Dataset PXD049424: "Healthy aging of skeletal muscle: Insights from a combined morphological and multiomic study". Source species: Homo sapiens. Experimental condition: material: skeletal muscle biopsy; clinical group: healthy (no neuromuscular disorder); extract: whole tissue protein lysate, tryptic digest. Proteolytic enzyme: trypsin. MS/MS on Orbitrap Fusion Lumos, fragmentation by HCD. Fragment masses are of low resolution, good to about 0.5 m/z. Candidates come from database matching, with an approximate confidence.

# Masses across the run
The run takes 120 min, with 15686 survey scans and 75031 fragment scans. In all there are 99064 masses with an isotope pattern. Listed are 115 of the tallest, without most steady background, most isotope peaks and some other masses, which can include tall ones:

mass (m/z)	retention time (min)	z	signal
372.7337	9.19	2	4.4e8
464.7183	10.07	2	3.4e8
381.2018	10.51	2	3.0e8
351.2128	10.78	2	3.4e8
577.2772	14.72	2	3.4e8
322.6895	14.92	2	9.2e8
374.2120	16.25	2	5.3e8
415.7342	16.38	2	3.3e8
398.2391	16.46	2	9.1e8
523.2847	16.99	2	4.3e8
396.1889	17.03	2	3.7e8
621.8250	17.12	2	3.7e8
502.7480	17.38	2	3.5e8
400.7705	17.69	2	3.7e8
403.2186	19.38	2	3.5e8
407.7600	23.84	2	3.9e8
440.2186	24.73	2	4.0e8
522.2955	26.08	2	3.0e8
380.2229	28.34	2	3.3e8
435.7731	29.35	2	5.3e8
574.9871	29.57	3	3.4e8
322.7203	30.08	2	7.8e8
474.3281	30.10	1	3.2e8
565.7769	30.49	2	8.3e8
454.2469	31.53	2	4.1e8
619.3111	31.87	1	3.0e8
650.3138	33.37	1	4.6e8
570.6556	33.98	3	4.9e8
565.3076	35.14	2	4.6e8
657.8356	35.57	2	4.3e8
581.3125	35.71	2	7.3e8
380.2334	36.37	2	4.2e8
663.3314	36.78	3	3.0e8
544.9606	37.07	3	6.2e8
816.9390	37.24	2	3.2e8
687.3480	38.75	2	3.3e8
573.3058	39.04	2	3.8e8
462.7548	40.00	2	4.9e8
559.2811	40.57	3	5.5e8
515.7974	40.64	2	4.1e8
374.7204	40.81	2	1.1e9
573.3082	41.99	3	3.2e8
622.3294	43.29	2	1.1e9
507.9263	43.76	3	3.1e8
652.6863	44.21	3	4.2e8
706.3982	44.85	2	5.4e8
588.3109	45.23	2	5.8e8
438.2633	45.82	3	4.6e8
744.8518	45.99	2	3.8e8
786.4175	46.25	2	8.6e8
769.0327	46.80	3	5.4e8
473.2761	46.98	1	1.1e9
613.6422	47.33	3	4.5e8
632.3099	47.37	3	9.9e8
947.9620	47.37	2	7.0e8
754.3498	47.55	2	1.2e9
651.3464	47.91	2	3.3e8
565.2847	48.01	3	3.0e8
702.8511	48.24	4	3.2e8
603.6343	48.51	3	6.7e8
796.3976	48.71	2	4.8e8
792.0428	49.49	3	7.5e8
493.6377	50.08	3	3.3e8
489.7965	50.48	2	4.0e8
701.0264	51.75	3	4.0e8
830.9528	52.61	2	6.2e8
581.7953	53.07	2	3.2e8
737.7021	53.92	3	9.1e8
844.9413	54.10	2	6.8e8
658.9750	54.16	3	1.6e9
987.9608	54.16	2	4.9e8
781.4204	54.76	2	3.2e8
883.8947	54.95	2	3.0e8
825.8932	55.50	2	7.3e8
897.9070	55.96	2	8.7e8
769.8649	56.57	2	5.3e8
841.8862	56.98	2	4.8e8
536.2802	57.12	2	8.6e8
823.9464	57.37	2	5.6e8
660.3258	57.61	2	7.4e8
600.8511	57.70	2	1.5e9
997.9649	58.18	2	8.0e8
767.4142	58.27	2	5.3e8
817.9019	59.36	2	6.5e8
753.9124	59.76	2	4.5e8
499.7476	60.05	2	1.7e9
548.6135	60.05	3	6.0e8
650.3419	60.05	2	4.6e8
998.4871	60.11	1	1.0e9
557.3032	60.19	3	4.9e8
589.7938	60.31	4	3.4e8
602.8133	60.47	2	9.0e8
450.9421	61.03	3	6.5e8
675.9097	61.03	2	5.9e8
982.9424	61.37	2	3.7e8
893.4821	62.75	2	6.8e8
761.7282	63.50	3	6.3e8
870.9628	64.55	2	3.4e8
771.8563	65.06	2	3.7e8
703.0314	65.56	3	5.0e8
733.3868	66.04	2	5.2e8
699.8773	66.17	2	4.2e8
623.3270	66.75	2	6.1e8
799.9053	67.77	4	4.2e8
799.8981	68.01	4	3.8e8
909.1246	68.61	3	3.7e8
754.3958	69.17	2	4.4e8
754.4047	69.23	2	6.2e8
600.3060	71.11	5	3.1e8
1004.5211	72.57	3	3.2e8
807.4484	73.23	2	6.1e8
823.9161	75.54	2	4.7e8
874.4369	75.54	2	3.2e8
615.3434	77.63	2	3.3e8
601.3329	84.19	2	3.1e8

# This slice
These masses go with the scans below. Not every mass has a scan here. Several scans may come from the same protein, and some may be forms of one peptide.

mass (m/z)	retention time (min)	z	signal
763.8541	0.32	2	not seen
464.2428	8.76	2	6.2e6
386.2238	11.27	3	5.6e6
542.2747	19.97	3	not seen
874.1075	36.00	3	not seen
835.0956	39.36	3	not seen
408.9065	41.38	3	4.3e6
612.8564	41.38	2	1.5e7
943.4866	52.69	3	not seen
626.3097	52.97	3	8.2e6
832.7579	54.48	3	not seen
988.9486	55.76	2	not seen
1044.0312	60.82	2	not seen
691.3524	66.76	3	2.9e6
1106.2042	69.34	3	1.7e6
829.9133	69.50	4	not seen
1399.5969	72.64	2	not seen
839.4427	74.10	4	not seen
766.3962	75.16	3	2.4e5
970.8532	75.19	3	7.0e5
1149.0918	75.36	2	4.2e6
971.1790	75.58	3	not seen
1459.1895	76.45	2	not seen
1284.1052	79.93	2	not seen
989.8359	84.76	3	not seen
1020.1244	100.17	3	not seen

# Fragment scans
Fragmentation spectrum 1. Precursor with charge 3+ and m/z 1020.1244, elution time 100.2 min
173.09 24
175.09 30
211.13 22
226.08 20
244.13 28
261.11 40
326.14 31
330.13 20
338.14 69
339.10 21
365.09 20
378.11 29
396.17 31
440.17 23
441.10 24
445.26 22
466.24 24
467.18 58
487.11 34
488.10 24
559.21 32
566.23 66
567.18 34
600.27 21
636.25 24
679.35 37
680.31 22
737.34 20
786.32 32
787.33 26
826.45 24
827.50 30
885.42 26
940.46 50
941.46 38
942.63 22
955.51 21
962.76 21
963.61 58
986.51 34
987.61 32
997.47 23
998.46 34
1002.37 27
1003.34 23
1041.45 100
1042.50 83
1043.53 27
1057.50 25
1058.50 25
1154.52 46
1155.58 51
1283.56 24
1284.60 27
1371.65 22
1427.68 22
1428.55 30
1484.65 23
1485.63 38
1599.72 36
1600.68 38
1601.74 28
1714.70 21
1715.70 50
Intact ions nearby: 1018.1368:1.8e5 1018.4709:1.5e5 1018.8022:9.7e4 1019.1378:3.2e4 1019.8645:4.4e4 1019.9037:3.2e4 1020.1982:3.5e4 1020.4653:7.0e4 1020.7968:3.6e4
Sequence: ENC[Carbamidomethyl]TISWENPLDNGGSEITN[Deamidated]FIVEYR
Estimated probability: 0.50
Competing matches: ENC[Carbamidomethyl]TISWENPLDN[Deamidated]GGSEITNFIVEYR [0.40]
Interpreted peaks under the best match:
  1042.50 y8
  338.14 y2
  566.23 y4
  467.18 y3
  1155.58 y9
  1600.68 y14+i
  1485.63 y13
  941.46 y7
  679.35 y5
  1599.72 y14
  487.11 b4-H2O
  1428.55 y12
  175.09 y1
  244.13 b2
  1043.53 y8+i
  1284.60 y10
  1002.37 b8-H2O
  826.45 y6
  942.63 y7+i
  1371.65 y11
  1714.70 y15
  962.76 y17(2+)
  600.27 b5-H2O
  226.08 b2-H2O

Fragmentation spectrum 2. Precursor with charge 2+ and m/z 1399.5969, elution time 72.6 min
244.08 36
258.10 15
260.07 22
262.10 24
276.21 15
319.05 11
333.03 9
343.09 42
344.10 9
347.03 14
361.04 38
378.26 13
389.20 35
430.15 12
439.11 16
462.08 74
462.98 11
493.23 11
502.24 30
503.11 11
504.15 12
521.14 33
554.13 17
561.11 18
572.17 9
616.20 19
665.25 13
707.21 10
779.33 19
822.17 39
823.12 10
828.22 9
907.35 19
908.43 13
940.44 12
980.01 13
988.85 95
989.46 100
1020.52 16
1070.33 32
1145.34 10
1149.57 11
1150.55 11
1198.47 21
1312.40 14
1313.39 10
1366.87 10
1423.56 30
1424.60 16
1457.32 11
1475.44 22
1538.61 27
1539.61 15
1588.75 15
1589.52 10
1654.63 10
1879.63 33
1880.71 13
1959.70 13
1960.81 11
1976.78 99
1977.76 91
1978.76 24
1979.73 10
Sequence: C[Carbamidomethyl]TVC[Carbamidomethyl]WDPPEDDGGC[Carbamidomethyl]EIQNYILEK
Estimated probability: 0.99
Competing matches: -
Interpreted peaks:
  1976.78 y17
  988.85 y17(2+)
  1977.76 y17+i
  343.09 b3-H2O
  822.17 b6
  361.04 b3
  244.08 b2-H2O
  389.20 y3
  1879.63 y16
  521.14 b4
  1423.56 y12
  502.24 y4
  1538.61 y13
  262.10 b2
  907.35 y7
  779.33 y6
  1424.60 y12+i
  1020.52 y8
  1539.61 y13+i
  258.10 y2-H2O
  276.21 y2
  665.25 y5
  980.01 y17-H2O(2+)
  1880.71 y16+i
  908.43 y7+i
  1959.70 y17-NH3
  940.44 y16(2+)
  1149.57 y9
  1960.81 y17-NH3+i
  1145.34 b9
  823.12 b6+i
  707.21 b5
  333.03 a3

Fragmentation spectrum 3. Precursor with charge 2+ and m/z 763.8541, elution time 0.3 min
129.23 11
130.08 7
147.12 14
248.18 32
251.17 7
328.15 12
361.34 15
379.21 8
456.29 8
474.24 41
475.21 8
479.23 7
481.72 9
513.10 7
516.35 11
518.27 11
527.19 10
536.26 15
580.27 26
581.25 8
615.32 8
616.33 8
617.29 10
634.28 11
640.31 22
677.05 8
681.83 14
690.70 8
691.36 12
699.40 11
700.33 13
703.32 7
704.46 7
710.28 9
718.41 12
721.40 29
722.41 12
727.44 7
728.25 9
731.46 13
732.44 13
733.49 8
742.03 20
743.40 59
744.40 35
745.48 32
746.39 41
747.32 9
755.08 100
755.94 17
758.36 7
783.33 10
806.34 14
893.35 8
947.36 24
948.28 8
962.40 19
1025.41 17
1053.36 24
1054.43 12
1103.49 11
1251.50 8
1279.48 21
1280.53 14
Sequence: RANHTPESC[Carbamidomethyl]PETK
Estimated probability: 0.99
Competing matches: -
Interpreted peaks:
  755.08 precursor-H2O(2+)
  474.24 y4
  248.18 y2
  721.40 y6
  580.27 b5
  1053.36 b9
  947.36 y8
  640.31 b11(2+)
  1279.48 b11
  1025.41 a9
  361.34 y6(2+)
  1280.53 b11+i
  147.12 y1
  806.34 b7
  722.41 y6+i
  1054.43 b9+i
  129.23 a1 or y1-H2O
  634.28 y5
  527.19 b9(2+)
  617.29 y5-NH3
  893.35 b8
  948.28 y8+i
  456.29 y4-H2O
  1251.50 a11
  475.21 y4+i
  581.25 b5+i
  479.23 b4
  703.32 y6-H2O

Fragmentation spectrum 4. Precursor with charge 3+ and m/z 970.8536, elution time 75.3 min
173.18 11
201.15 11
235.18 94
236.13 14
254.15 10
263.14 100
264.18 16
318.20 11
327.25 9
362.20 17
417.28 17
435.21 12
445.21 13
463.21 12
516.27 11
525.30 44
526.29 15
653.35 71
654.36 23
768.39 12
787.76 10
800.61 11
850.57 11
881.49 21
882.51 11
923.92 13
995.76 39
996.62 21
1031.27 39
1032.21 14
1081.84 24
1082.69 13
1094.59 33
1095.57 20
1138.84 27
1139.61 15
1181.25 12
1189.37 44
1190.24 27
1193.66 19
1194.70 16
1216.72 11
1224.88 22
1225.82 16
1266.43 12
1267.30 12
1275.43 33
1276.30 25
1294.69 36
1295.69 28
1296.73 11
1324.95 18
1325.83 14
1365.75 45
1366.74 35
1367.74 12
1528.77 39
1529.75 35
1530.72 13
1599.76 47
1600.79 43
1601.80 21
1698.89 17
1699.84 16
Sequence: YVVTATNTAGSFVAYATVNVLDKPGPVR
Estimated probability: 0.99
Competing matches: -
Interpreted peaks:
  263.14 b2
  235.18 a2
  653.35 y6
  1599.76 y15
  1365.75 y13
  1189.37 y23(2+)
  525.30 y5
  1600.79 y15+i
  1528.77 y14
  995.76 y19(2+)
  1031.27 y20(2+)
  1294.69 y12
  1529.75 y14+i
  1366.74 y13+i
  1275.43 y25(2+)
  1094.59 y10
  1295.69 y12+i
  1138.84 y22(2+)
  1081.84 y21(2+)
  654.36 y6+i
  1224.88 y24(2+)
  881.49 y8
  1095.57 y10+i
  1193.66 y11
  1324.95 y26(2+)
  362.20 b3
  1698.89 y16
  1194.70 y11+i
  526.29 y5+i
  445.21 b4-H2O
  923.92 y17(2+)
  768.39 y7
  435.21 a4
  463.21 b4
  318.20 b6(2+) or y6-H2O(2+)
  516.27 b5-H2O
  800.61 y15(2+)
  882.51 y8+i
  327.25 y6(2+)

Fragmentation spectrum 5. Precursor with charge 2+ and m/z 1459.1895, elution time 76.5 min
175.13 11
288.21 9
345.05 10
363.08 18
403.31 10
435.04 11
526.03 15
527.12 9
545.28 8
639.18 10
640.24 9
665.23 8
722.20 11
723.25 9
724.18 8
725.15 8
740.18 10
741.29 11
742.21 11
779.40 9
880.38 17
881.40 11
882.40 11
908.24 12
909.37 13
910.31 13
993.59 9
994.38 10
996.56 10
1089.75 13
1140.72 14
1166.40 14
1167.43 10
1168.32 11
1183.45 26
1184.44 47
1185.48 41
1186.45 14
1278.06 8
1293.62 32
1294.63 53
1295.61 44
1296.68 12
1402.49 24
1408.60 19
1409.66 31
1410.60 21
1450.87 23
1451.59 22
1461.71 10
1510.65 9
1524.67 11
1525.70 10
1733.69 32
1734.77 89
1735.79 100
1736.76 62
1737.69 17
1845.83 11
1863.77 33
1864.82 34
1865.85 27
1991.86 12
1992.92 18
Sequence: DSC[Carbamidomethyl]YLTWKEPLDDGGSVITN[Deamidated]YVVER
Estimated probability: 0.30
Competing matches: -
Interpreted peaks:
  1735.79 y16+i
  1734.77 y16
  1294.63 y12
  1295.61 y12+i
  1864.82 y17+i
  1863.77 y17
  1409.66 y13
  1183.45 b9
  1410.60 y13+i
  363.08 b3
  1992.92 y18+i
  526.03 b4
  1166.40 b9-NH3
  1089.75 y19(2+)
  1991.86 y18
  908.24 b7-H2O
  1845.83 y17-H2O
  881.40 y7
  175.13 y1
  722.20 b6-H2O
  1524.67 y14
  996.56 y18(2+)
  403.31 y3
  345.05 b3-H2O
  1167.43 b9-NH3+i
  639.18 b5
  1525.70 y14+i
  740.18 b6
  994.38 y8
  665.23 y5
  1278.06 y22(2+)

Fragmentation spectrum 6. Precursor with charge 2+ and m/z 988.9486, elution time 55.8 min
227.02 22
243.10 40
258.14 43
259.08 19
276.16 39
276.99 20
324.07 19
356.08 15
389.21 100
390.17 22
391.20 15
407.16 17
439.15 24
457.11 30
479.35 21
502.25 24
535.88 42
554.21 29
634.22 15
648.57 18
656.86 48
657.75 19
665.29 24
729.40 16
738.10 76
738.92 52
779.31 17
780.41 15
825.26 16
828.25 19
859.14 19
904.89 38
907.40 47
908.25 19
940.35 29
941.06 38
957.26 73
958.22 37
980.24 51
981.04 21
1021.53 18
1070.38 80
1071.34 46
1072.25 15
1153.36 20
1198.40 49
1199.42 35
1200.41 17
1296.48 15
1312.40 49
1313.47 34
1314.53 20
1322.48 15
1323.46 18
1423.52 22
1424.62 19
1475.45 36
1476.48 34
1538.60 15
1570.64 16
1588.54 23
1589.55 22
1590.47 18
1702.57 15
Against scan 2, this peptide measures about 821.30 Da lighter. Recurring here: that scan's y3, y4, y5, y6, y7, y12, y13 and y16(2+). Moved by the same mass: scan 2's b9 to 324.07 (b3 here).
Sequence: PPEDDGGC[Carbamidomethyl]EIQNYILEK
Estimated probability: 0.99
Competing matches: -
Interpreted peaks:
  389.21 y3
  1070.38 b10
  957.26 b9
  980.24 precursor-H2O(2+)
  1312.40 b12
  1198.40 b11
  907.40 y7
  1071.34 b10+i
  276.16 y2
  958.22 b9+i
  1475.45 b13
  1199.42 b11+i
  1313.47 b12+i
  1476.48 b13+i
  554.21 b5
  940.35 y16(2+)
  502.25 y4
  665.29 y5
  439.15 b4
  1588.54 b14
  390.17 y3+i
  1423.52 y12
  1589.55 b14+i
  828.25 b8
  1424.62 y12+i
  908.25 y7+i
  324.07 b3
  779.31 y6
  1570.64 b14-H2O
  1538.60 y13

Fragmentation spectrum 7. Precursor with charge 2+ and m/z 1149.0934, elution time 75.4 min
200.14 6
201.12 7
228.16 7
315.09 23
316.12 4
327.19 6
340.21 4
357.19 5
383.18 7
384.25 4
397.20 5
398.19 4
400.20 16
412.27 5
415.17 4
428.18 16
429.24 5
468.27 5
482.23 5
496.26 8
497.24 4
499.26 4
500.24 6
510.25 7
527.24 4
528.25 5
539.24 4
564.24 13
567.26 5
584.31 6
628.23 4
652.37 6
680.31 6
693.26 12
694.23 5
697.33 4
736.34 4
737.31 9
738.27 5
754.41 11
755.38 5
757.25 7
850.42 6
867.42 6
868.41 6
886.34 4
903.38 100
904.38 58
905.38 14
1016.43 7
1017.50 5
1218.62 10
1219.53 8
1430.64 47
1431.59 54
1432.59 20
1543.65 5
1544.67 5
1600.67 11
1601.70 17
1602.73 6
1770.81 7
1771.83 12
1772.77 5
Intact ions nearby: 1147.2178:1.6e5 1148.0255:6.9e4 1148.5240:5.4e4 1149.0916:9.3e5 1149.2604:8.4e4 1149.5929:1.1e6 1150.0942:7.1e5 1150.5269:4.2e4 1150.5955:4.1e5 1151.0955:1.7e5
Sequence: AENIVGLGLPDTTIPIEC[Carbamidomethyl]QEK
Estimated probability: 0.99
Competing matches: -
Interpreted peaks:
  903.38 y7
  904.38 y7+i
  1430.64 y12
  315.09 b3
  428.18 b4
  400.20 a4
  564.24 y4
  693.26 y5
  1600.67 y14
  754.41 b8
  1218.62 y10
  737.31 b8-NH3
  1219.53 y10+i
  1016.43 y8
  510.25 b5-NH3
  201.12 b2
  1770.81 y16
  584.31 b6
  680.31 b7-NH3
  867.42 b9
  850.42 b9-NH3
  1544.67 y13+i
  694.23 y5+i
  567.26 b6-NH3
  1017.50 y8+i
  755.38 b8+i
  429.24 b4+i
  1543.65 y13
  886.34 y7-NH3
  736.34 b8-H2O
  697.33 b7
  527.24 b5
  499.26 a5

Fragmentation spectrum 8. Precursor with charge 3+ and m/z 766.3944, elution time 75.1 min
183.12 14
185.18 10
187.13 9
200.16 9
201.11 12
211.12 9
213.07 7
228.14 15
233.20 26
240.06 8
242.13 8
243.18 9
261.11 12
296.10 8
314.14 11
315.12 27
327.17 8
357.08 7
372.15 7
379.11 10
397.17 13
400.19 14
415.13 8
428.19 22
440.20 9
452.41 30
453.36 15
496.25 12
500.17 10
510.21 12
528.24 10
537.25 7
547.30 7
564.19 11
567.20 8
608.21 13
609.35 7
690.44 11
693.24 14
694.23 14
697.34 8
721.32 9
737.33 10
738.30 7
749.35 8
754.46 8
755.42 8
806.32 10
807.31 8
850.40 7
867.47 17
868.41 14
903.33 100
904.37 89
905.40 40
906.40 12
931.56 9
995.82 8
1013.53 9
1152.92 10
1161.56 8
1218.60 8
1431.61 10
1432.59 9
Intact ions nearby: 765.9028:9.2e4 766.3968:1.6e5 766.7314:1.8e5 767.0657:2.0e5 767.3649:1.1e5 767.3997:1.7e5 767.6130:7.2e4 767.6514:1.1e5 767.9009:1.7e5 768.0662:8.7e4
Same neutral mass as scan 7, in a different charge state and at about the same time. Shared peaks include that scan's b3, b4, b7, b8, y4, y5, y7 and y10.
Sequence: AENIVGLGLPDTTIPIEC[Carbamidomethyl]QEK
Estimated probability: 0.99
Competing matches: -
Interpreted peaks:
  903.33 y7
  452.41 y7(2+)
  315.12 b3
  428.19 b4
  867.47 b9 or b17(2+)
  183.12 b2-H2O
  693.24 y5
  400.19 a4
  201.11 b2
  510.21 b5-NH3
  564.19 y4
  737.33 b8-NH3 or b15-H2O(2+)
  806.32 y6
  567.20 b6-NH3
  697.34 b7
  754.46 b8
  1218.60 y10
  850.40 b9-NH3
  547.30 y4-NH3

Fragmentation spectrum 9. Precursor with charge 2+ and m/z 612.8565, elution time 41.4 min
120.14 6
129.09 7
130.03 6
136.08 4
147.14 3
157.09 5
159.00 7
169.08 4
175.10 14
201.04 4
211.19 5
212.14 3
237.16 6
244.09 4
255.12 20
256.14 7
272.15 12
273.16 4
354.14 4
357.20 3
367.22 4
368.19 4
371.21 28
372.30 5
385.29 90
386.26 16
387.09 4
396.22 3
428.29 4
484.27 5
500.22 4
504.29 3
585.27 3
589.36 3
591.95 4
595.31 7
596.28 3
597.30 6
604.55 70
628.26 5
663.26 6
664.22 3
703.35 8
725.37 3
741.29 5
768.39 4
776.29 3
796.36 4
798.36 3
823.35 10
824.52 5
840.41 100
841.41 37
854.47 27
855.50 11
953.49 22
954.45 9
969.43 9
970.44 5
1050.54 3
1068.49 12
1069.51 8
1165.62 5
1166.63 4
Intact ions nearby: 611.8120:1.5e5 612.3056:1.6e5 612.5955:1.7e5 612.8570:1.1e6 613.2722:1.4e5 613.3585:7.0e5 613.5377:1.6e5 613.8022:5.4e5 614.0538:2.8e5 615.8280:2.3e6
Sequence: RVDLIQDLPR
Estimated probability: 0.99
Competing matches: -
Interpreted peaks:
  840.41 b7
  385.29 y3
  841.41 b7+i
  371.21 b3
  854.47 y7
  953.49 b8
  255.12 y2-NH3
  386.26 y3+i
  175.10 y1
  1068.49 y9
  272.15 y2
  855.50 y7+i
  823.35 b7-NH3
  954.45 b8+i
  969.43 y8
  1069.51 y9+i
  256.14 b2
  129.09 a1
  597.30 b5
  157.09 y1-H2O
  741.29 y6
  484.27 b4
  970.44 y8+i
  628.26 y5
  824.52 b7-NH3+i
  372.30 b3+i
  500.22 y4
  354.14 b3-NH3
  367.22 y3-H2O
  725.37 b6

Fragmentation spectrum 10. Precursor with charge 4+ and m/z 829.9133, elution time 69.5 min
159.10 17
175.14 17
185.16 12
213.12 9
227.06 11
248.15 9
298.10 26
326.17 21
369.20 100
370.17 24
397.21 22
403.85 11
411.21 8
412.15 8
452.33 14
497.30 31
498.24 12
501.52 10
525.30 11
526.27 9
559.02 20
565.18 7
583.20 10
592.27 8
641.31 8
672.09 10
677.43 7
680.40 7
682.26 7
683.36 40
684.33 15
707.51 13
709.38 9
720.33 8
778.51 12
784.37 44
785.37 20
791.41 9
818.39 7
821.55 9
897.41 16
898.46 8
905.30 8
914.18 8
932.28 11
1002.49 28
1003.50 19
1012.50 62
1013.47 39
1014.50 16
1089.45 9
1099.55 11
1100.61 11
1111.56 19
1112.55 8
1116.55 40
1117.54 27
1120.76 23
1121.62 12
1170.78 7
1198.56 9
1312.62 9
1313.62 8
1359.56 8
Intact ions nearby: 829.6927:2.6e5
Sequence: DPIAKPSPPVNPEAIDTTC[Carbamidomethyl]NSVDLTWQPPR with an M+1 precursor
Estimated probability: 0.85
Competing matches: -
Interpreted peaks:
  369.20 y3
  1012.50 y8
  784.37 y6
  1116.55 b11
  683.36 y5
  1013.47 y8+i
  497.30 y4
  1002.49 b10 or b19(2+)
  1117.54 b11+i
  298.10 a3
  370.17 y3+i
  397.21 b4
  326.17 b3
  559.02 b11(2+)
  785.37 y6+i
  1111.56 y9
  175.14 y1
  159.10 W immonium
  897.41 y7
  684.33 y5+i
  452.33 b9(2+)
  707.51 b14(2+)
  498.24 y4+i
  185.16 a2 or y3(2+)
  525.30 b5
  1100.61 y19(2+)
  1099.55 b11-NH3
  403.85 b8(2+)
  672.09 b13(2+)
  1198.56 y10
  1312.62 y11
  821.55 b16(2+)
  213.12 b2
  709.38 b7
  1112.55 y9+i
  898.46 y7+i
  1313.62 y11+i

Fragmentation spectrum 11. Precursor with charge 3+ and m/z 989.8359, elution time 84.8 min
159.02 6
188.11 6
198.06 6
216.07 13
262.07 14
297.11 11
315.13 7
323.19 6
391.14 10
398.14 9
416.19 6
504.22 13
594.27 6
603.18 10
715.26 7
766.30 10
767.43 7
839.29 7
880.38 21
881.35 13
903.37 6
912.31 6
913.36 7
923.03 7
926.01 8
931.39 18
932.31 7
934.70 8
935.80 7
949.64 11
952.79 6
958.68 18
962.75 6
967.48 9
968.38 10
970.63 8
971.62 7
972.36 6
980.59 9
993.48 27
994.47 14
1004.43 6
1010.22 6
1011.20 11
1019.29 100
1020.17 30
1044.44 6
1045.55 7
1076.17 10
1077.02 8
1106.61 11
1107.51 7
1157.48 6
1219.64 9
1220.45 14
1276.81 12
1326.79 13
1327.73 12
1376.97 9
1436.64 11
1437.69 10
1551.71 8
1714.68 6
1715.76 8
Sequence: NTVTLTWNPPKYDGGSEIINYVLESR with an M+1 precursor
Estimated probability: 0.85
Competing matches: -
Interpreted peaks:
  1019.29 y18(2+)
  993.48 y8
  880.38 y7
  931.39 b17(2+)
  262.07 y2
  994.47 y8+i
  881.35 y7+i
  504.22 y4
  216.07 b2
  1326.79 y23(2+)
  297.11 b3-H2O
  1436.64 y13
  1106.61 y9
  603.18 y5
  766.30 y6
  1076.17 y19(2+)
  391.14 y3
  1437.69 y13+i
  1219.64 y21(2+)
  398.14 b4-H2O
  970.63 y17(2+)
  1551.71 y14
  315.13 b3
  198.06 b2-H2O
  416.19 b4
  159.02 W immonium
  188.11 a2
  1044.44 b19(2+)
  1714.68 y15

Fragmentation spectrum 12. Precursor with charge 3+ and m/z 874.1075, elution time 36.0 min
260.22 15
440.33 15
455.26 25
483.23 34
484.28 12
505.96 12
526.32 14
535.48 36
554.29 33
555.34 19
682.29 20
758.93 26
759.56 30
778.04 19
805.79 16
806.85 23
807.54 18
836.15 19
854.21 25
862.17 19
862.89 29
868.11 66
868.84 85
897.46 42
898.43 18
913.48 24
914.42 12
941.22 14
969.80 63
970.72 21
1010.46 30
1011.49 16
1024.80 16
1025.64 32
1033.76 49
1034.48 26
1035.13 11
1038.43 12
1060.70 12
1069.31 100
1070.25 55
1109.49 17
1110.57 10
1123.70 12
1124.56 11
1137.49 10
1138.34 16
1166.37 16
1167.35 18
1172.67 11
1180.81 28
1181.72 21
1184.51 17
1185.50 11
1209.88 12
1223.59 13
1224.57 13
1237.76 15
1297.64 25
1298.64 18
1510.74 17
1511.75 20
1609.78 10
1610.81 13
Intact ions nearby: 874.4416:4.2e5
Sequence: NSSGHAQGSAIVNVLDRPGPC[Carbamidomethyl]QNLK with an M+1 precursor
Estimated probability: 0.50
Competing matches: NSSGHAQGSAIVNVLDRPGPC[Carbamidomethyl]QN[Deamidated]LK [0.25]; NSSGHAQGSAIVNVLDRPGPC[Carbamidomethyl]Q[Deamidated]NLK [0.05]
Interpreted peaks under the best match:
  1069.31 y20(2+)
  868.11 precursor-H2O(3+)
  969.80 y18(2+)
  1033.76 y19(2+)
  897.46 y16(2+) or b10
  535.48 y9(2+)
  483.23 b5
  554.29 b6
  1010.46 b11
  759.56 y6
  1180.81 b23(2+)
  758.93 y21(3+)
  455.26 a5
  1297.64 y11
  854.21 b17(2+)
  913.48 y8
  806.85 y23(3+)
  682.29 b7
  862.17 y15(2+)
  778.04 y22(3+)
  1298.64 y11+i
  1510.74 y13
  1184.51 y10
  1109.49 b12
  1011.49 b11+i
  1166.37 y22(2+)
  805.79 y14(2+)
  260.22 y2
  941.22 y17(2+)
  1223.59 b13
  1224.57 b13+i
  1610.81 y14+i
  505.96 b11(2+)
  1123.70 b22(2+)
  914.42 y8+i
  1209.88 y23(2+)
  1185.50 y10+i
  1110.57 b12+i
  1137.49 y21(2+)
  1609.78 y14

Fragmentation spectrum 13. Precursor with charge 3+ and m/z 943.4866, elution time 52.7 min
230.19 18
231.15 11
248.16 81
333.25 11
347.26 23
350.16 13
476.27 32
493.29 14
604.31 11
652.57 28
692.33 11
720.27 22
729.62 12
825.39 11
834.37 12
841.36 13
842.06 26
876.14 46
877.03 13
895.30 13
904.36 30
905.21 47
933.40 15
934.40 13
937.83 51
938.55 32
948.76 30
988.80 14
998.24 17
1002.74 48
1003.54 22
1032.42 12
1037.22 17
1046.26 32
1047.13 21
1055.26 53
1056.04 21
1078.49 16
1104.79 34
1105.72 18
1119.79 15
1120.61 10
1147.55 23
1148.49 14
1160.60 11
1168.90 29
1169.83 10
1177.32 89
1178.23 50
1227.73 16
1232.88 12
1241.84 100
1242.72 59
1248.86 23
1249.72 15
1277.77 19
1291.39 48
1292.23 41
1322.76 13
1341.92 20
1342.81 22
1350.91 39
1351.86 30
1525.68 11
Sequence: KGFC[Carbamidomethyl]QVNVVDRPGPPVGPVSFDEVTK
Estimated probability: 0.99
Competing matches: -
Interpreted peaks:
  1241.84 b23(2+)
  1177.32 b22(2+)
  248.16 y2
  1055.26 y20(2+)
  937.83 precursor-H2O(3+)
  1291.39 b24(2+)
  1002.74 b19(2+)
  876.14 b16(2+)
  1350.91 y25(2+)
  1104.79 y21(2+)
  1046.26 b20(2+)
  476.27 y4
  948.76 y18(2+)
  904.36 b17(2+)
  1168.90 y22(2+)
  652.57 b11(2+)
  347.26 y3
  1248.86 y23(2+)
  1147.55 b10
  1341.92 b25(2+) or y25-H2O(2+)
  230.19 y2-H2O
  1037.22 b20-H2O(2+)
  998.24 y19(2+)
  1078.49 y10
  933.40 b8
  1119.79 b21(2+)
  493.29 b4
  1148.49 b10+i
  841.36 y16(2+)
  729.62 b13(2+)
  834.37 b7
  1032.42 b9
  1232.88 b23-H2O(2+)
  1525.68 y15
  1160.60 y11-NH3
  333.25 b3
  825.39 y7
  604.31 b5-NH3

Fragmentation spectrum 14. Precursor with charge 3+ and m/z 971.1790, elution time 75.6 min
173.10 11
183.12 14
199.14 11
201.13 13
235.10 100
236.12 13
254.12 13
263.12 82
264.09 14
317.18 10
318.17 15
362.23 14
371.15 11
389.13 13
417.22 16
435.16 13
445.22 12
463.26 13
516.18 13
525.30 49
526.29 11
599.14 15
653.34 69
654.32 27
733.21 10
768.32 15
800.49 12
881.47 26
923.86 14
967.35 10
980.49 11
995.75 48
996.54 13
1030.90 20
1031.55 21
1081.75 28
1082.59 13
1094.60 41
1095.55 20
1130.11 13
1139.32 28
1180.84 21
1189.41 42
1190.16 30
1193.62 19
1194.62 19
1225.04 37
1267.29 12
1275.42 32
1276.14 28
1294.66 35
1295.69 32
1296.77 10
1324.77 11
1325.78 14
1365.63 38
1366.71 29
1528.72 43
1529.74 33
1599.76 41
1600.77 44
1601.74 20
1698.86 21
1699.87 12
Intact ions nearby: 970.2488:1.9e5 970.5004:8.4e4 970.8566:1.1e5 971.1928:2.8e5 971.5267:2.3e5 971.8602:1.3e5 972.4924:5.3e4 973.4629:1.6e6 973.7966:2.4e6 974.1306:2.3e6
Relative to scan 4, the neutral mass is about 0.98 Da heavier. Recurring here: scan 4's y17(2+), y19(2+), y20(2+), y21(2+), y22(2+), y23(2+), y24(2+) and y25(2+).
Sequence: YVVTATN[Deamidated]TAGSFVAYATVNVLDKPGPVR
Estimated probability: 0.80
Competing matches: YVVTATNTAGSFVAYATVN[Deamidated]VLDKPGPVR [0.05]
Interpreted peaks under the best match:
  235.10 a2
  263.12 b2
  653.34 y6
  525.30 y5
  995.75 y19(2+)
  1600.77 y15+i
  1528.72 y14
  1189.41 y23(2+)
  1094.60 y10
  1599.76 y15
  1365.63 y13
  1225.04 y24(2+)
  1294.66 y12
  1529.74 y14+i
  1275.42 y25(2+)
  1295.69 y12+i
  1366.71 y13+i
  1081.75 y21(2+)
  1139.32 y22(2+)
  654.32 y6+i
  881.47 y8
  1031.55 y20(2+)
  1698.86 y16
  1095.55 y10+i
  1193.62 y11
  318.17 b6(2+) or y6-H2O(2+)
  768.32 y7
  923.86 y17(2+)
  362.23 b3
  1130.11 b22(2+) or y22-H2O(2+)
  463.26 b4
  516.18 b5-H2O
  435.16 a4
  1699.87 y16+i
  445.22 b4-H2O
  800.49 y15(2+) or b16-H2O(2+)
  526.29 y5+i
  371.15 y3
  980.49 y9
  967.35 y18(2+)
  733.21 b7-NH3

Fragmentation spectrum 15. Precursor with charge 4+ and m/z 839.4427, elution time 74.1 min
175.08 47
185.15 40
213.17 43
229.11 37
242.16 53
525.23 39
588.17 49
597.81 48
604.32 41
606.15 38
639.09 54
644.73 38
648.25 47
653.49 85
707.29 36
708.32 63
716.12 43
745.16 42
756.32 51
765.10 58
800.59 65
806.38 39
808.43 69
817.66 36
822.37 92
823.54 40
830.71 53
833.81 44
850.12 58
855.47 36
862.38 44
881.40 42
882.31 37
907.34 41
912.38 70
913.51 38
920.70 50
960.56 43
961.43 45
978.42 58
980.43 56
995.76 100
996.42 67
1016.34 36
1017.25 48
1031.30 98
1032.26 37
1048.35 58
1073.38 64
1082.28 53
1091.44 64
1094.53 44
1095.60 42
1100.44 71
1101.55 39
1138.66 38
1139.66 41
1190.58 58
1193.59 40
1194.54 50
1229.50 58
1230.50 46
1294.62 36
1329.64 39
Compared with scan 4, the neutral mass is about 444.20 Da heavier. The peaks in common include scan 4's y5, y6, y8, y10 and y22(2+). Moved by the same mass: scan 4's b2 to 707.29 (b7 here), b3 to 806.38 (b8 here), b4 to 907.34 (b9 here).
Sequence: SDGGKYVVTATNTAGSFVAYATVNVLDKPGPVR
Estimated probability: 0.99
Competing matches: -
Interpreted peaks:
  1031.30 y20(2+) or b21(2+)
  653.49 y6
  850.12 y16(2+)
  978.42 b10
  980.43 y9
  175.08 y1
  1094.53 y10
  881.40 y8
  907.34 b9
  1193.59 y11 or b12
  806.38 b8
  525.23 y5
  1138.66 y22(2+)
  1294.62 y12 or b13
  707.29 b7

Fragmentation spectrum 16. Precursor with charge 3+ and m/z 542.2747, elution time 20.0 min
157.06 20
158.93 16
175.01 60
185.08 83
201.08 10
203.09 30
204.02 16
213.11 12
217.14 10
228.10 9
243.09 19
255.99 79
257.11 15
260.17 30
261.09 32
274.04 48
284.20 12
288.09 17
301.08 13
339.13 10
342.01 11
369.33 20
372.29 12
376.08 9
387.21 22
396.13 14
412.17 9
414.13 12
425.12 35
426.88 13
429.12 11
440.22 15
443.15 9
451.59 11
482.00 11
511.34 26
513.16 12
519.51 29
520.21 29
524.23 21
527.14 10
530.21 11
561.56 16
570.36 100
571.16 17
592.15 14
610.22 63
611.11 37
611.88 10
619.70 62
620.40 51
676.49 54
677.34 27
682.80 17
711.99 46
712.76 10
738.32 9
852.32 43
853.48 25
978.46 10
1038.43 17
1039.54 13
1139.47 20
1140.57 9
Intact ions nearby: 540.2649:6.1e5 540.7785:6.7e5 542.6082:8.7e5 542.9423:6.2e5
Sequence: DSALVTWNKPHDGGK
Estimated probability: 0.99
Competing matches: -
Interpreted peaks:
  570.36 y10(2+)
  255.99 b3-H2O
  610.22 y6
  619.70 y11(2+)
  175.01 a2
  676.49 y12(2+)
  274.04 b3
  711.99 y13(2+)
  852.32 y8
  261.09 y3
  203.09 b2
  520.21 y9(2+)
  853.48 y8+i
  387.21 b4 or b7(2+)
  1139.47 y10
  243.09 y3-H2O
  682.80 b12(2+)
  1038.43 y9
  158.93 W immonium
  426.88 y8(2+)
  1039.54 y9+i
  513.16 y5
  1140.57 y10+i
  376.08 y4
  738.32 y7

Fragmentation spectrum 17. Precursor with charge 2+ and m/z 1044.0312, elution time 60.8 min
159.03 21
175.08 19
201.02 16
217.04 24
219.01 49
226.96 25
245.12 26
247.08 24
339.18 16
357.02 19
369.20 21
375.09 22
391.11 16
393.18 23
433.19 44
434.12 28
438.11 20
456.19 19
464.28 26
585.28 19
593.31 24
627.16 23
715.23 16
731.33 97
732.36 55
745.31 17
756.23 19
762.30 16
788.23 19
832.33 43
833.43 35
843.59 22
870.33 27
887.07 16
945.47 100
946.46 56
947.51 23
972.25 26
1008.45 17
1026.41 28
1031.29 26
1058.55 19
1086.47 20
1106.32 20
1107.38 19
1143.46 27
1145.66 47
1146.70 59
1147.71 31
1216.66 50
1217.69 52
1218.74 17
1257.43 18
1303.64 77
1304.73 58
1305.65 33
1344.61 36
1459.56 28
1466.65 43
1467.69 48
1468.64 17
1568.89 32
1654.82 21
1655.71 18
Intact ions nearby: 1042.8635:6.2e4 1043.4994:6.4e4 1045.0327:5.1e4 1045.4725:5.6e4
Sequence: M[Oxidation]VWSTYSATVLTPGTTVTR
Estimated probability: 0.99
Competing matches: -
Interpreted peaks:
  945.47 y9
  731.33 y7
  1303.64 y13
  1304.73 y13+i
  946.46 y9+i
  732.36 y7+i
  1216.66 y12
  219.01 a2
  1467.69 y14+i
  1145.66 y11
  433.19 b3
  832.33 y8
  1466.65 y14
  464.28 y9-H2O(2+)
  247.08 b2
  593.31 a5
  375.09 y3
  1654.82 y16
  159.03 W immonium
  756.23 a6
  175.08 y1
  1655.71 y16+i

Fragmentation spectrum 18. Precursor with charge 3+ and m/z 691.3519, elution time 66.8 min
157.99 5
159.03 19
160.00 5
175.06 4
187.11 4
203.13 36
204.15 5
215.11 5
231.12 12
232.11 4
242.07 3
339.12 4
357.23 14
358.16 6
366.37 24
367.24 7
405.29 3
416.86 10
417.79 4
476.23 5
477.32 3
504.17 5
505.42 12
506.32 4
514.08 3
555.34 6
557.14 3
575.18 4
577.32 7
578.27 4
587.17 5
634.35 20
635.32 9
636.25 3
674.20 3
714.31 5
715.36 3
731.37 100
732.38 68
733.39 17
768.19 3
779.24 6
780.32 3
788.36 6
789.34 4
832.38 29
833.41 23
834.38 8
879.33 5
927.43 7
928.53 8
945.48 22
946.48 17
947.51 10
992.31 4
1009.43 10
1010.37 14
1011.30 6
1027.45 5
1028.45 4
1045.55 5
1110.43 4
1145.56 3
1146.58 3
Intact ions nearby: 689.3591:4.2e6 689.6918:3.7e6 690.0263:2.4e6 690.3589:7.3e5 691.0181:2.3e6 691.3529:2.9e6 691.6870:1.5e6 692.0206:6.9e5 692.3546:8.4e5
Sequence: not identified

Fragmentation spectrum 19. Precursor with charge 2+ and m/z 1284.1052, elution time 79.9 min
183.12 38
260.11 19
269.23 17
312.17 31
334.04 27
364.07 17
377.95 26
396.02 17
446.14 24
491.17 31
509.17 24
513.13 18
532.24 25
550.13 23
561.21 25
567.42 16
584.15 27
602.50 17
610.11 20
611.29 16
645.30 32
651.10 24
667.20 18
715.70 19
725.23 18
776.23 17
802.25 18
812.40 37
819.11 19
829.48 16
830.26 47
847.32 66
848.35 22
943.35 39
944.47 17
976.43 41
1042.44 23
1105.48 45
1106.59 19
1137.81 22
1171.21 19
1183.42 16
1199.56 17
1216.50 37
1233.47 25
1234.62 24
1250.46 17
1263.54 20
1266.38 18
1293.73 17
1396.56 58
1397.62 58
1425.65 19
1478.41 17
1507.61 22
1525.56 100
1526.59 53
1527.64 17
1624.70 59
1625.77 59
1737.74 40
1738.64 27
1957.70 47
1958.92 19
Sequence: D[Dehydrated]GGSPITGYLVEYQEEGTQDWIK
Estimated probability: 0.60
Competing matches: DGGS[Dehydrated]PITGYLVEYQEEGTQDWIK [0.25]
Interpreted peaks under the best match:
  1525.56 y12
  847.32 y7
  1624.70 y13
  1625.77 y13+i
  1396.56 y11
  1397.62 y11+i
  1526.59 y12+i
  1957.70 y16
  830.26 b9
  1105.48 y9
  976.43 y8
  1737.74 y14
  943.35 b10
  1216.50 y10-NH3
  491.17 b6-H2O
  1738.64 y14+i
  377.95 b5-H2O
  561.21 y4
  1233.47 y10
  446.14 y3
  1234.62 y10+i
  509.17 b6
  1042.44 b11
  1507.61 y12-H2O
  848.35 y7+i
  610.11 b7
  260.11 y2
  1106.59 y9+i
  667.20 b8
  802.25 a9
  396.02 b5
  944.47 b10+i

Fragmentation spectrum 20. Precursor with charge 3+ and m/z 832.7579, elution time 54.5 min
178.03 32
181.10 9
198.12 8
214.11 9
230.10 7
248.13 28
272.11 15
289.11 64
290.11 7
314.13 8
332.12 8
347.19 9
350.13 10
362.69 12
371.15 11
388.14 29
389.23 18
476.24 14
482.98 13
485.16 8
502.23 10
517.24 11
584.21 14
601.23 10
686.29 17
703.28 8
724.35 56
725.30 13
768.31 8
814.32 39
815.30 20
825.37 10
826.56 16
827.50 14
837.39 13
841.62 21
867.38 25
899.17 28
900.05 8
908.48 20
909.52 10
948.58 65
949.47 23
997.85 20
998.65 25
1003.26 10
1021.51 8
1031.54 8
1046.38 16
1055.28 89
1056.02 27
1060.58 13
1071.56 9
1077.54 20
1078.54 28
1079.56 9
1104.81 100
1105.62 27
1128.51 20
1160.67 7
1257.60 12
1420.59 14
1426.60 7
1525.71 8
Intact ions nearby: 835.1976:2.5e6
Against scan 13, the neutral mass is about 332.19 Da lighter. Recurring here: that scan's y7, y10, y15, y16(2+), y18(2+), y19(2+), y20(2+) and y21(2+). Shifted by that mass: that scan's b7 to 502.23 (b4 here), b8 to 601.23 (b5 here).
Sequence: C[Carbamidomethyl]QVNVVDRPGPPVGPVSFDEVTK
Estimated probability: 0.99
Competing matches: -
Interpreted peaks:
  1104.81 y21(2+)
  1055.28 y20(2+)
  948.58 y18(2+)
  289.11 b2
  388.14 b3
  248.13 y2
  899.17 y17(2+)
  1078.54 y10
  841.62 y16(2+)
  997.85 y19(2+)
  686.29 y13(2+)
  272.11 b2-NH3
  476.24 y4
  584.21 b5-NH3
  1060.58 y10-H2O
  1257.60 y12-NH3
  371.15 b3-NH3
  825.37 y7
  601.23 b5
  502.23 b4
  1079.56 y10+i
  347.19 y3
  485.16 b4-NH3
  1021.51 y9
  1525.71 y15
  230.10 y2-H2O

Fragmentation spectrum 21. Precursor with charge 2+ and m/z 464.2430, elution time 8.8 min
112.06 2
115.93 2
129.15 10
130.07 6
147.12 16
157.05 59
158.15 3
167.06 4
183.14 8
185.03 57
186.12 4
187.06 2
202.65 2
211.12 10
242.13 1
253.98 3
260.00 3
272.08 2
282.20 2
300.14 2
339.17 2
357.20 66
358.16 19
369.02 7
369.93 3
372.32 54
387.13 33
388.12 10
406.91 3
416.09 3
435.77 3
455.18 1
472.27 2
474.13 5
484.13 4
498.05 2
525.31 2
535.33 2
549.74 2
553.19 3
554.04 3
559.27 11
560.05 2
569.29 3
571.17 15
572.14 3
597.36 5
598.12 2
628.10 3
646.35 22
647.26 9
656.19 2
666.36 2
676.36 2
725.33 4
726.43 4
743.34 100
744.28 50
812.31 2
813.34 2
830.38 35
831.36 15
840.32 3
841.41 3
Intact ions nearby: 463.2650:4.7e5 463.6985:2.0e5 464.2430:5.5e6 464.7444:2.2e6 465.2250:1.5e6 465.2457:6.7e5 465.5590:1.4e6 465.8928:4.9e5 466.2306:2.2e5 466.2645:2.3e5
Sequence: PSPSSDPIK
Estimated probability: 0.99
Competing matches: -
Interpreted peaks:
  743.34 y7
  357.20 y3
  157.05 a2
  185.03 b2
  372.32 y7(2+)
  744.28 y7+i
  830.38 y8
  646.35 y6
  358.16 y3+i
  147.12 y1
  831.36 y8+i
  571.17 b6
  559.27 y5
  129.15 y1-H2O
  647.26 y6+i
  369.02 b4
  167.06 b2-H2O
  725.33 y7-H2O
  572.14 b6+i
  553.19 b6-H2O
  339.17 y3-H2O
  282.20 b3
  472.27 y4

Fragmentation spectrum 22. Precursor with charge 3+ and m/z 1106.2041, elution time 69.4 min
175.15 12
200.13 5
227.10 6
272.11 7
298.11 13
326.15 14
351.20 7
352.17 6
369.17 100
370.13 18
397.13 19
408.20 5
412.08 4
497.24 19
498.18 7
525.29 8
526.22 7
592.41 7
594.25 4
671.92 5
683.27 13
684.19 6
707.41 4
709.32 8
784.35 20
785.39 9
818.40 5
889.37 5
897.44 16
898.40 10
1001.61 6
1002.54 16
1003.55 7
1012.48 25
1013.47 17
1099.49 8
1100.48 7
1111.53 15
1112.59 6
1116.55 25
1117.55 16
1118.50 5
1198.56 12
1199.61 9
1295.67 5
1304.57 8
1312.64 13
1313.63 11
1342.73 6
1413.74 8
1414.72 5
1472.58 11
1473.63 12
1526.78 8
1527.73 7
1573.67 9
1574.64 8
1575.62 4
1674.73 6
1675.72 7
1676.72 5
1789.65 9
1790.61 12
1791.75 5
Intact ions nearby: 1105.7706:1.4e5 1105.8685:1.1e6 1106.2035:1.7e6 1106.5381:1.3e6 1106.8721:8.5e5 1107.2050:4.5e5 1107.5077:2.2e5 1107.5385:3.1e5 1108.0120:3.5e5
Sequence: DPIAKPSPPVNPEAIDTTC[Carbamidomethyl]NSVDLTWQPPR with an M+1 precursor
Estimated probability: 0.40
Competing matches: DPIAKPSPPVNPEAIDTTC[Carbamidomethyl]N[Deamidated]SVDLTWQPPR [0.35]; DPIAKPSPPVN[Deamidated]PEAIDTTC[Carbamidomethyl]NSVDLTWQPPR [0.05]
Interpreted peaks under the best match:
  369.17 y3
  1116.55 b11
  1012.48 y8
  784.35 y6
  397.13 b4
  497.24 y4
  370.13 y3+i
  1013.47 y8+i
  1002.54 b10 or b19(2+)
  1117.55 b11+i
  897.44 y7
  1111.53 y9
  326.15 b3
  1312.64 y11
  298.11 a3
  683.27 y5
  1790.61 y15+i
  175.15 y1
  1198.56 y10
  1313.63 y11+i
  1472.58 y12
  898.40 y7+i
  1573.67 y13
  1789.65 y15
  785.39 y6+i
  1199.61 y10+i
  1304.57 y23(2+)
  709.32 b7
  1574.64 y13+i
  1526.78 b15
  1099.49 b11-NH3
  525.29 b5
  1413.74 b14
  351.20 y3-H2O
  1527.73 b15+i
  1675.72 y14+i
  498.18 y4+i
  272.11 y2
  1112.59 y9+i
  684.19 y5+i
  1674.73 y14
  1342.73 b13
  1414.72 b14+i
  671.92 b13(2+)
  707.41 b14(2+)

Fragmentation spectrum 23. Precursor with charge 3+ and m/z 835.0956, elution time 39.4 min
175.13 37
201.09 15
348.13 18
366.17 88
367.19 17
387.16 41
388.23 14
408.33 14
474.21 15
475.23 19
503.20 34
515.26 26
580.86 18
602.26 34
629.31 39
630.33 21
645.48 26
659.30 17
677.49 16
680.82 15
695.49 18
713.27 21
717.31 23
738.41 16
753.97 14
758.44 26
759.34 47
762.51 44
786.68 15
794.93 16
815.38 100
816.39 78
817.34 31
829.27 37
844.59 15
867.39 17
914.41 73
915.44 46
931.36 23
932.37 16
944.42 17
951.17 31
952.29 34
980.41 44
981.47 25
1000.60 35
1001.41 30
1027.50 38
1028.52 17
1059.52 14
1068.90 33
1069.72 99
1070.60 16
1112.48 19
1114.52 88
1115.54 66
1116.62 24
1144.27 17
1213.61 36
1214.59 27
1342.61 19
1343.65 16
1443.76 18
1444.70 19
Sequence: DLHHVDVDKTEVSLVWNKPDR with an M+1 precursor
Estimated probability: 0.90
Competing matches: -
Interpreted peaks:
  815.38 y6
  366.17 b3
  1114.52 y9
  914.41 y7
  1115.54 y9+i
  915.44 y7+i
  387.16 y3
  629.31 y5
  1027.50 y8
  175.13 y1
  1213.61 y10
  1000.60 y17(2+)
  503.20 b4
  602.26 b5
  1068.90 y18(2+)
  951.17 y16(2+)
  1214.59 y10+i
  645.48 b11(2+)
  515.26 y4
  717.31 b6
  931.36 b8
  713.27 y18(3+) or y12-H2O(2+)
  630.33 y5+i
  475.23 a4
  1342.61 y11
  1444.70 y12+i
  1443.76 y12
  580.86 b10(2+)
  348.13 b3-H2O
  1028.52 y8+i
  367.19 b3+i
  1343.65 y11+i
  738.41 b13(2+) or b19(3+)
  794.93 b14(2+)
  932.37 b8+i
  786.68 y13(2+)
  201.09 a2
  844.59 b15(2+)
  1059.52 b9
  388.23 y3+i
  408.33 y6(2+)

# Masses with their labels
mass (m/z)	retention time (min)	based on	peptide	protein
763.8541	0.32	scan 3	RANHTPESC[Carbamidomethyl]PETK	TTN
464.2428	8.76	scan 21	PSPSSDPIK	TTN
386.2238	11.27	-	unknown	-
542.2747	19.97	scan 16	DSALVTWNKPHDGGK	TTN
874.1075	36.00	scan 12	NSSGHAQGSAIVNVLDRPGPC[Carbamidomethyl]QNLK with an M+1 precursor (only a guess)	TTN, if the peptide is right
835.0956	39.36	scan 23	DLHHVDVDKTEVSLVWNKPDR with an M+1 precursor	TTN
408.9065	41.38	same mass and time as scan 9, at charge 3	RVDLIQDLPR	TTN
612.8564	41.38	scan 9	RVDLIQDLPR	TTN
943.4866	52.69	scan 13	KGFC[Carbamidomethyl]QVNVVDRPGPPVGPVSFDEVTK	TTN
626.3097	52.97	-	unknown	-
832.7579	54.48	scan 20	C[Carbamidomethyl]QVNVVDRPGPPVGPVSFDEVTK	TTN
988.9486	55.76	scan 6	PPEDDGGC[Carbamidomethyl]EIQNYILEK	TTN
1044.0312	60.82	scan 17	M[Oxidation]VWSTYSATVLTPGTTVTR	TTN
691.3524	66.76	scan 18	unknown	-
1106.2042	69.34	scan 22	DPIAKPSPPVNPEAIDTTC[Carbamidomethyl]NSVDLTWQPPR with an M+1 precursor (only a guess)	TTN, if the peptide is right
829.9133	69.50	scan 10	DPIAKPSPPVNPEAIDTTC[Carbamidomethyl]NSVDLTWQPPR with an M+1 precursor	TTN
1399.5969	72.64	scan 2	C[Carbamidomethyl]TVC[Carbamidomethyl]WDPPEDDGGC[Carbamidomethyl]EIQNYILEK	TTN
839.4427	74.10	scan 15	SDGGKYVVTATNTAGSFVAYATVNVLDKPGPVR	TTN
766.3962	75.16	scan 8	AENIVGLGLPDTTIPIEC[Carbamidomethyl]QEK	TTN
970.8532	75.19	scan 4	YVVTATNTAGSFVAYATVNVLDKPGPVR	TTN
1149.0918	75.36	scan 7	AENIVGLGLPDTTIPIEC[Carbamidomethyl]QEK	TTN
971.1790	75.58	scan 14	YVVTATN[Deamidated]TAGSFVAYATVNVLDKPGPVR (site uncertain)	TTN
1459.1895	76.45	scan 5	DSC[Carbamidomethyl]YLTWKEPLDDGGSVITN[Deamidated]YVVER (only a guess)	TTN, if the peptide is right
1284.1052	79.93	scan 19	D[Dehydrated]GGSPITGYLVEYQEEGTQDWIK (site uncertain)	TTN
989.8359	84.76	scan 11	NTVTLTWNPPKYDGGSEIINYVLESR with an M+1 precursor	TTN
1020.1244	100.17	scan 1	ENC[Carbamidomethyl]TISWENPLDNGGSEITN[Deamidated]FIVEYR (site uncertain)	TTN

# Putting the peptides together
- Scans 1, 2, 3, 4, 6, 7, 8, 9, 10, 11, 13, 14, 15, 16, 17, 19, 20, 21 and 23: 17 peptides of Titin (TTN, Q8WZ42). These scans cover residues 17658-17683, 17828-17853, 17953-17967, 18035-18064, 18088-18100, 18342-18385, 18411-18431, 18715-18723, 18881-18890, 18943-18968, 19196-19228, 19240-19262 and 19268-19286 of its 34350 residues. Scans 5, 12 and 22 may belong here too.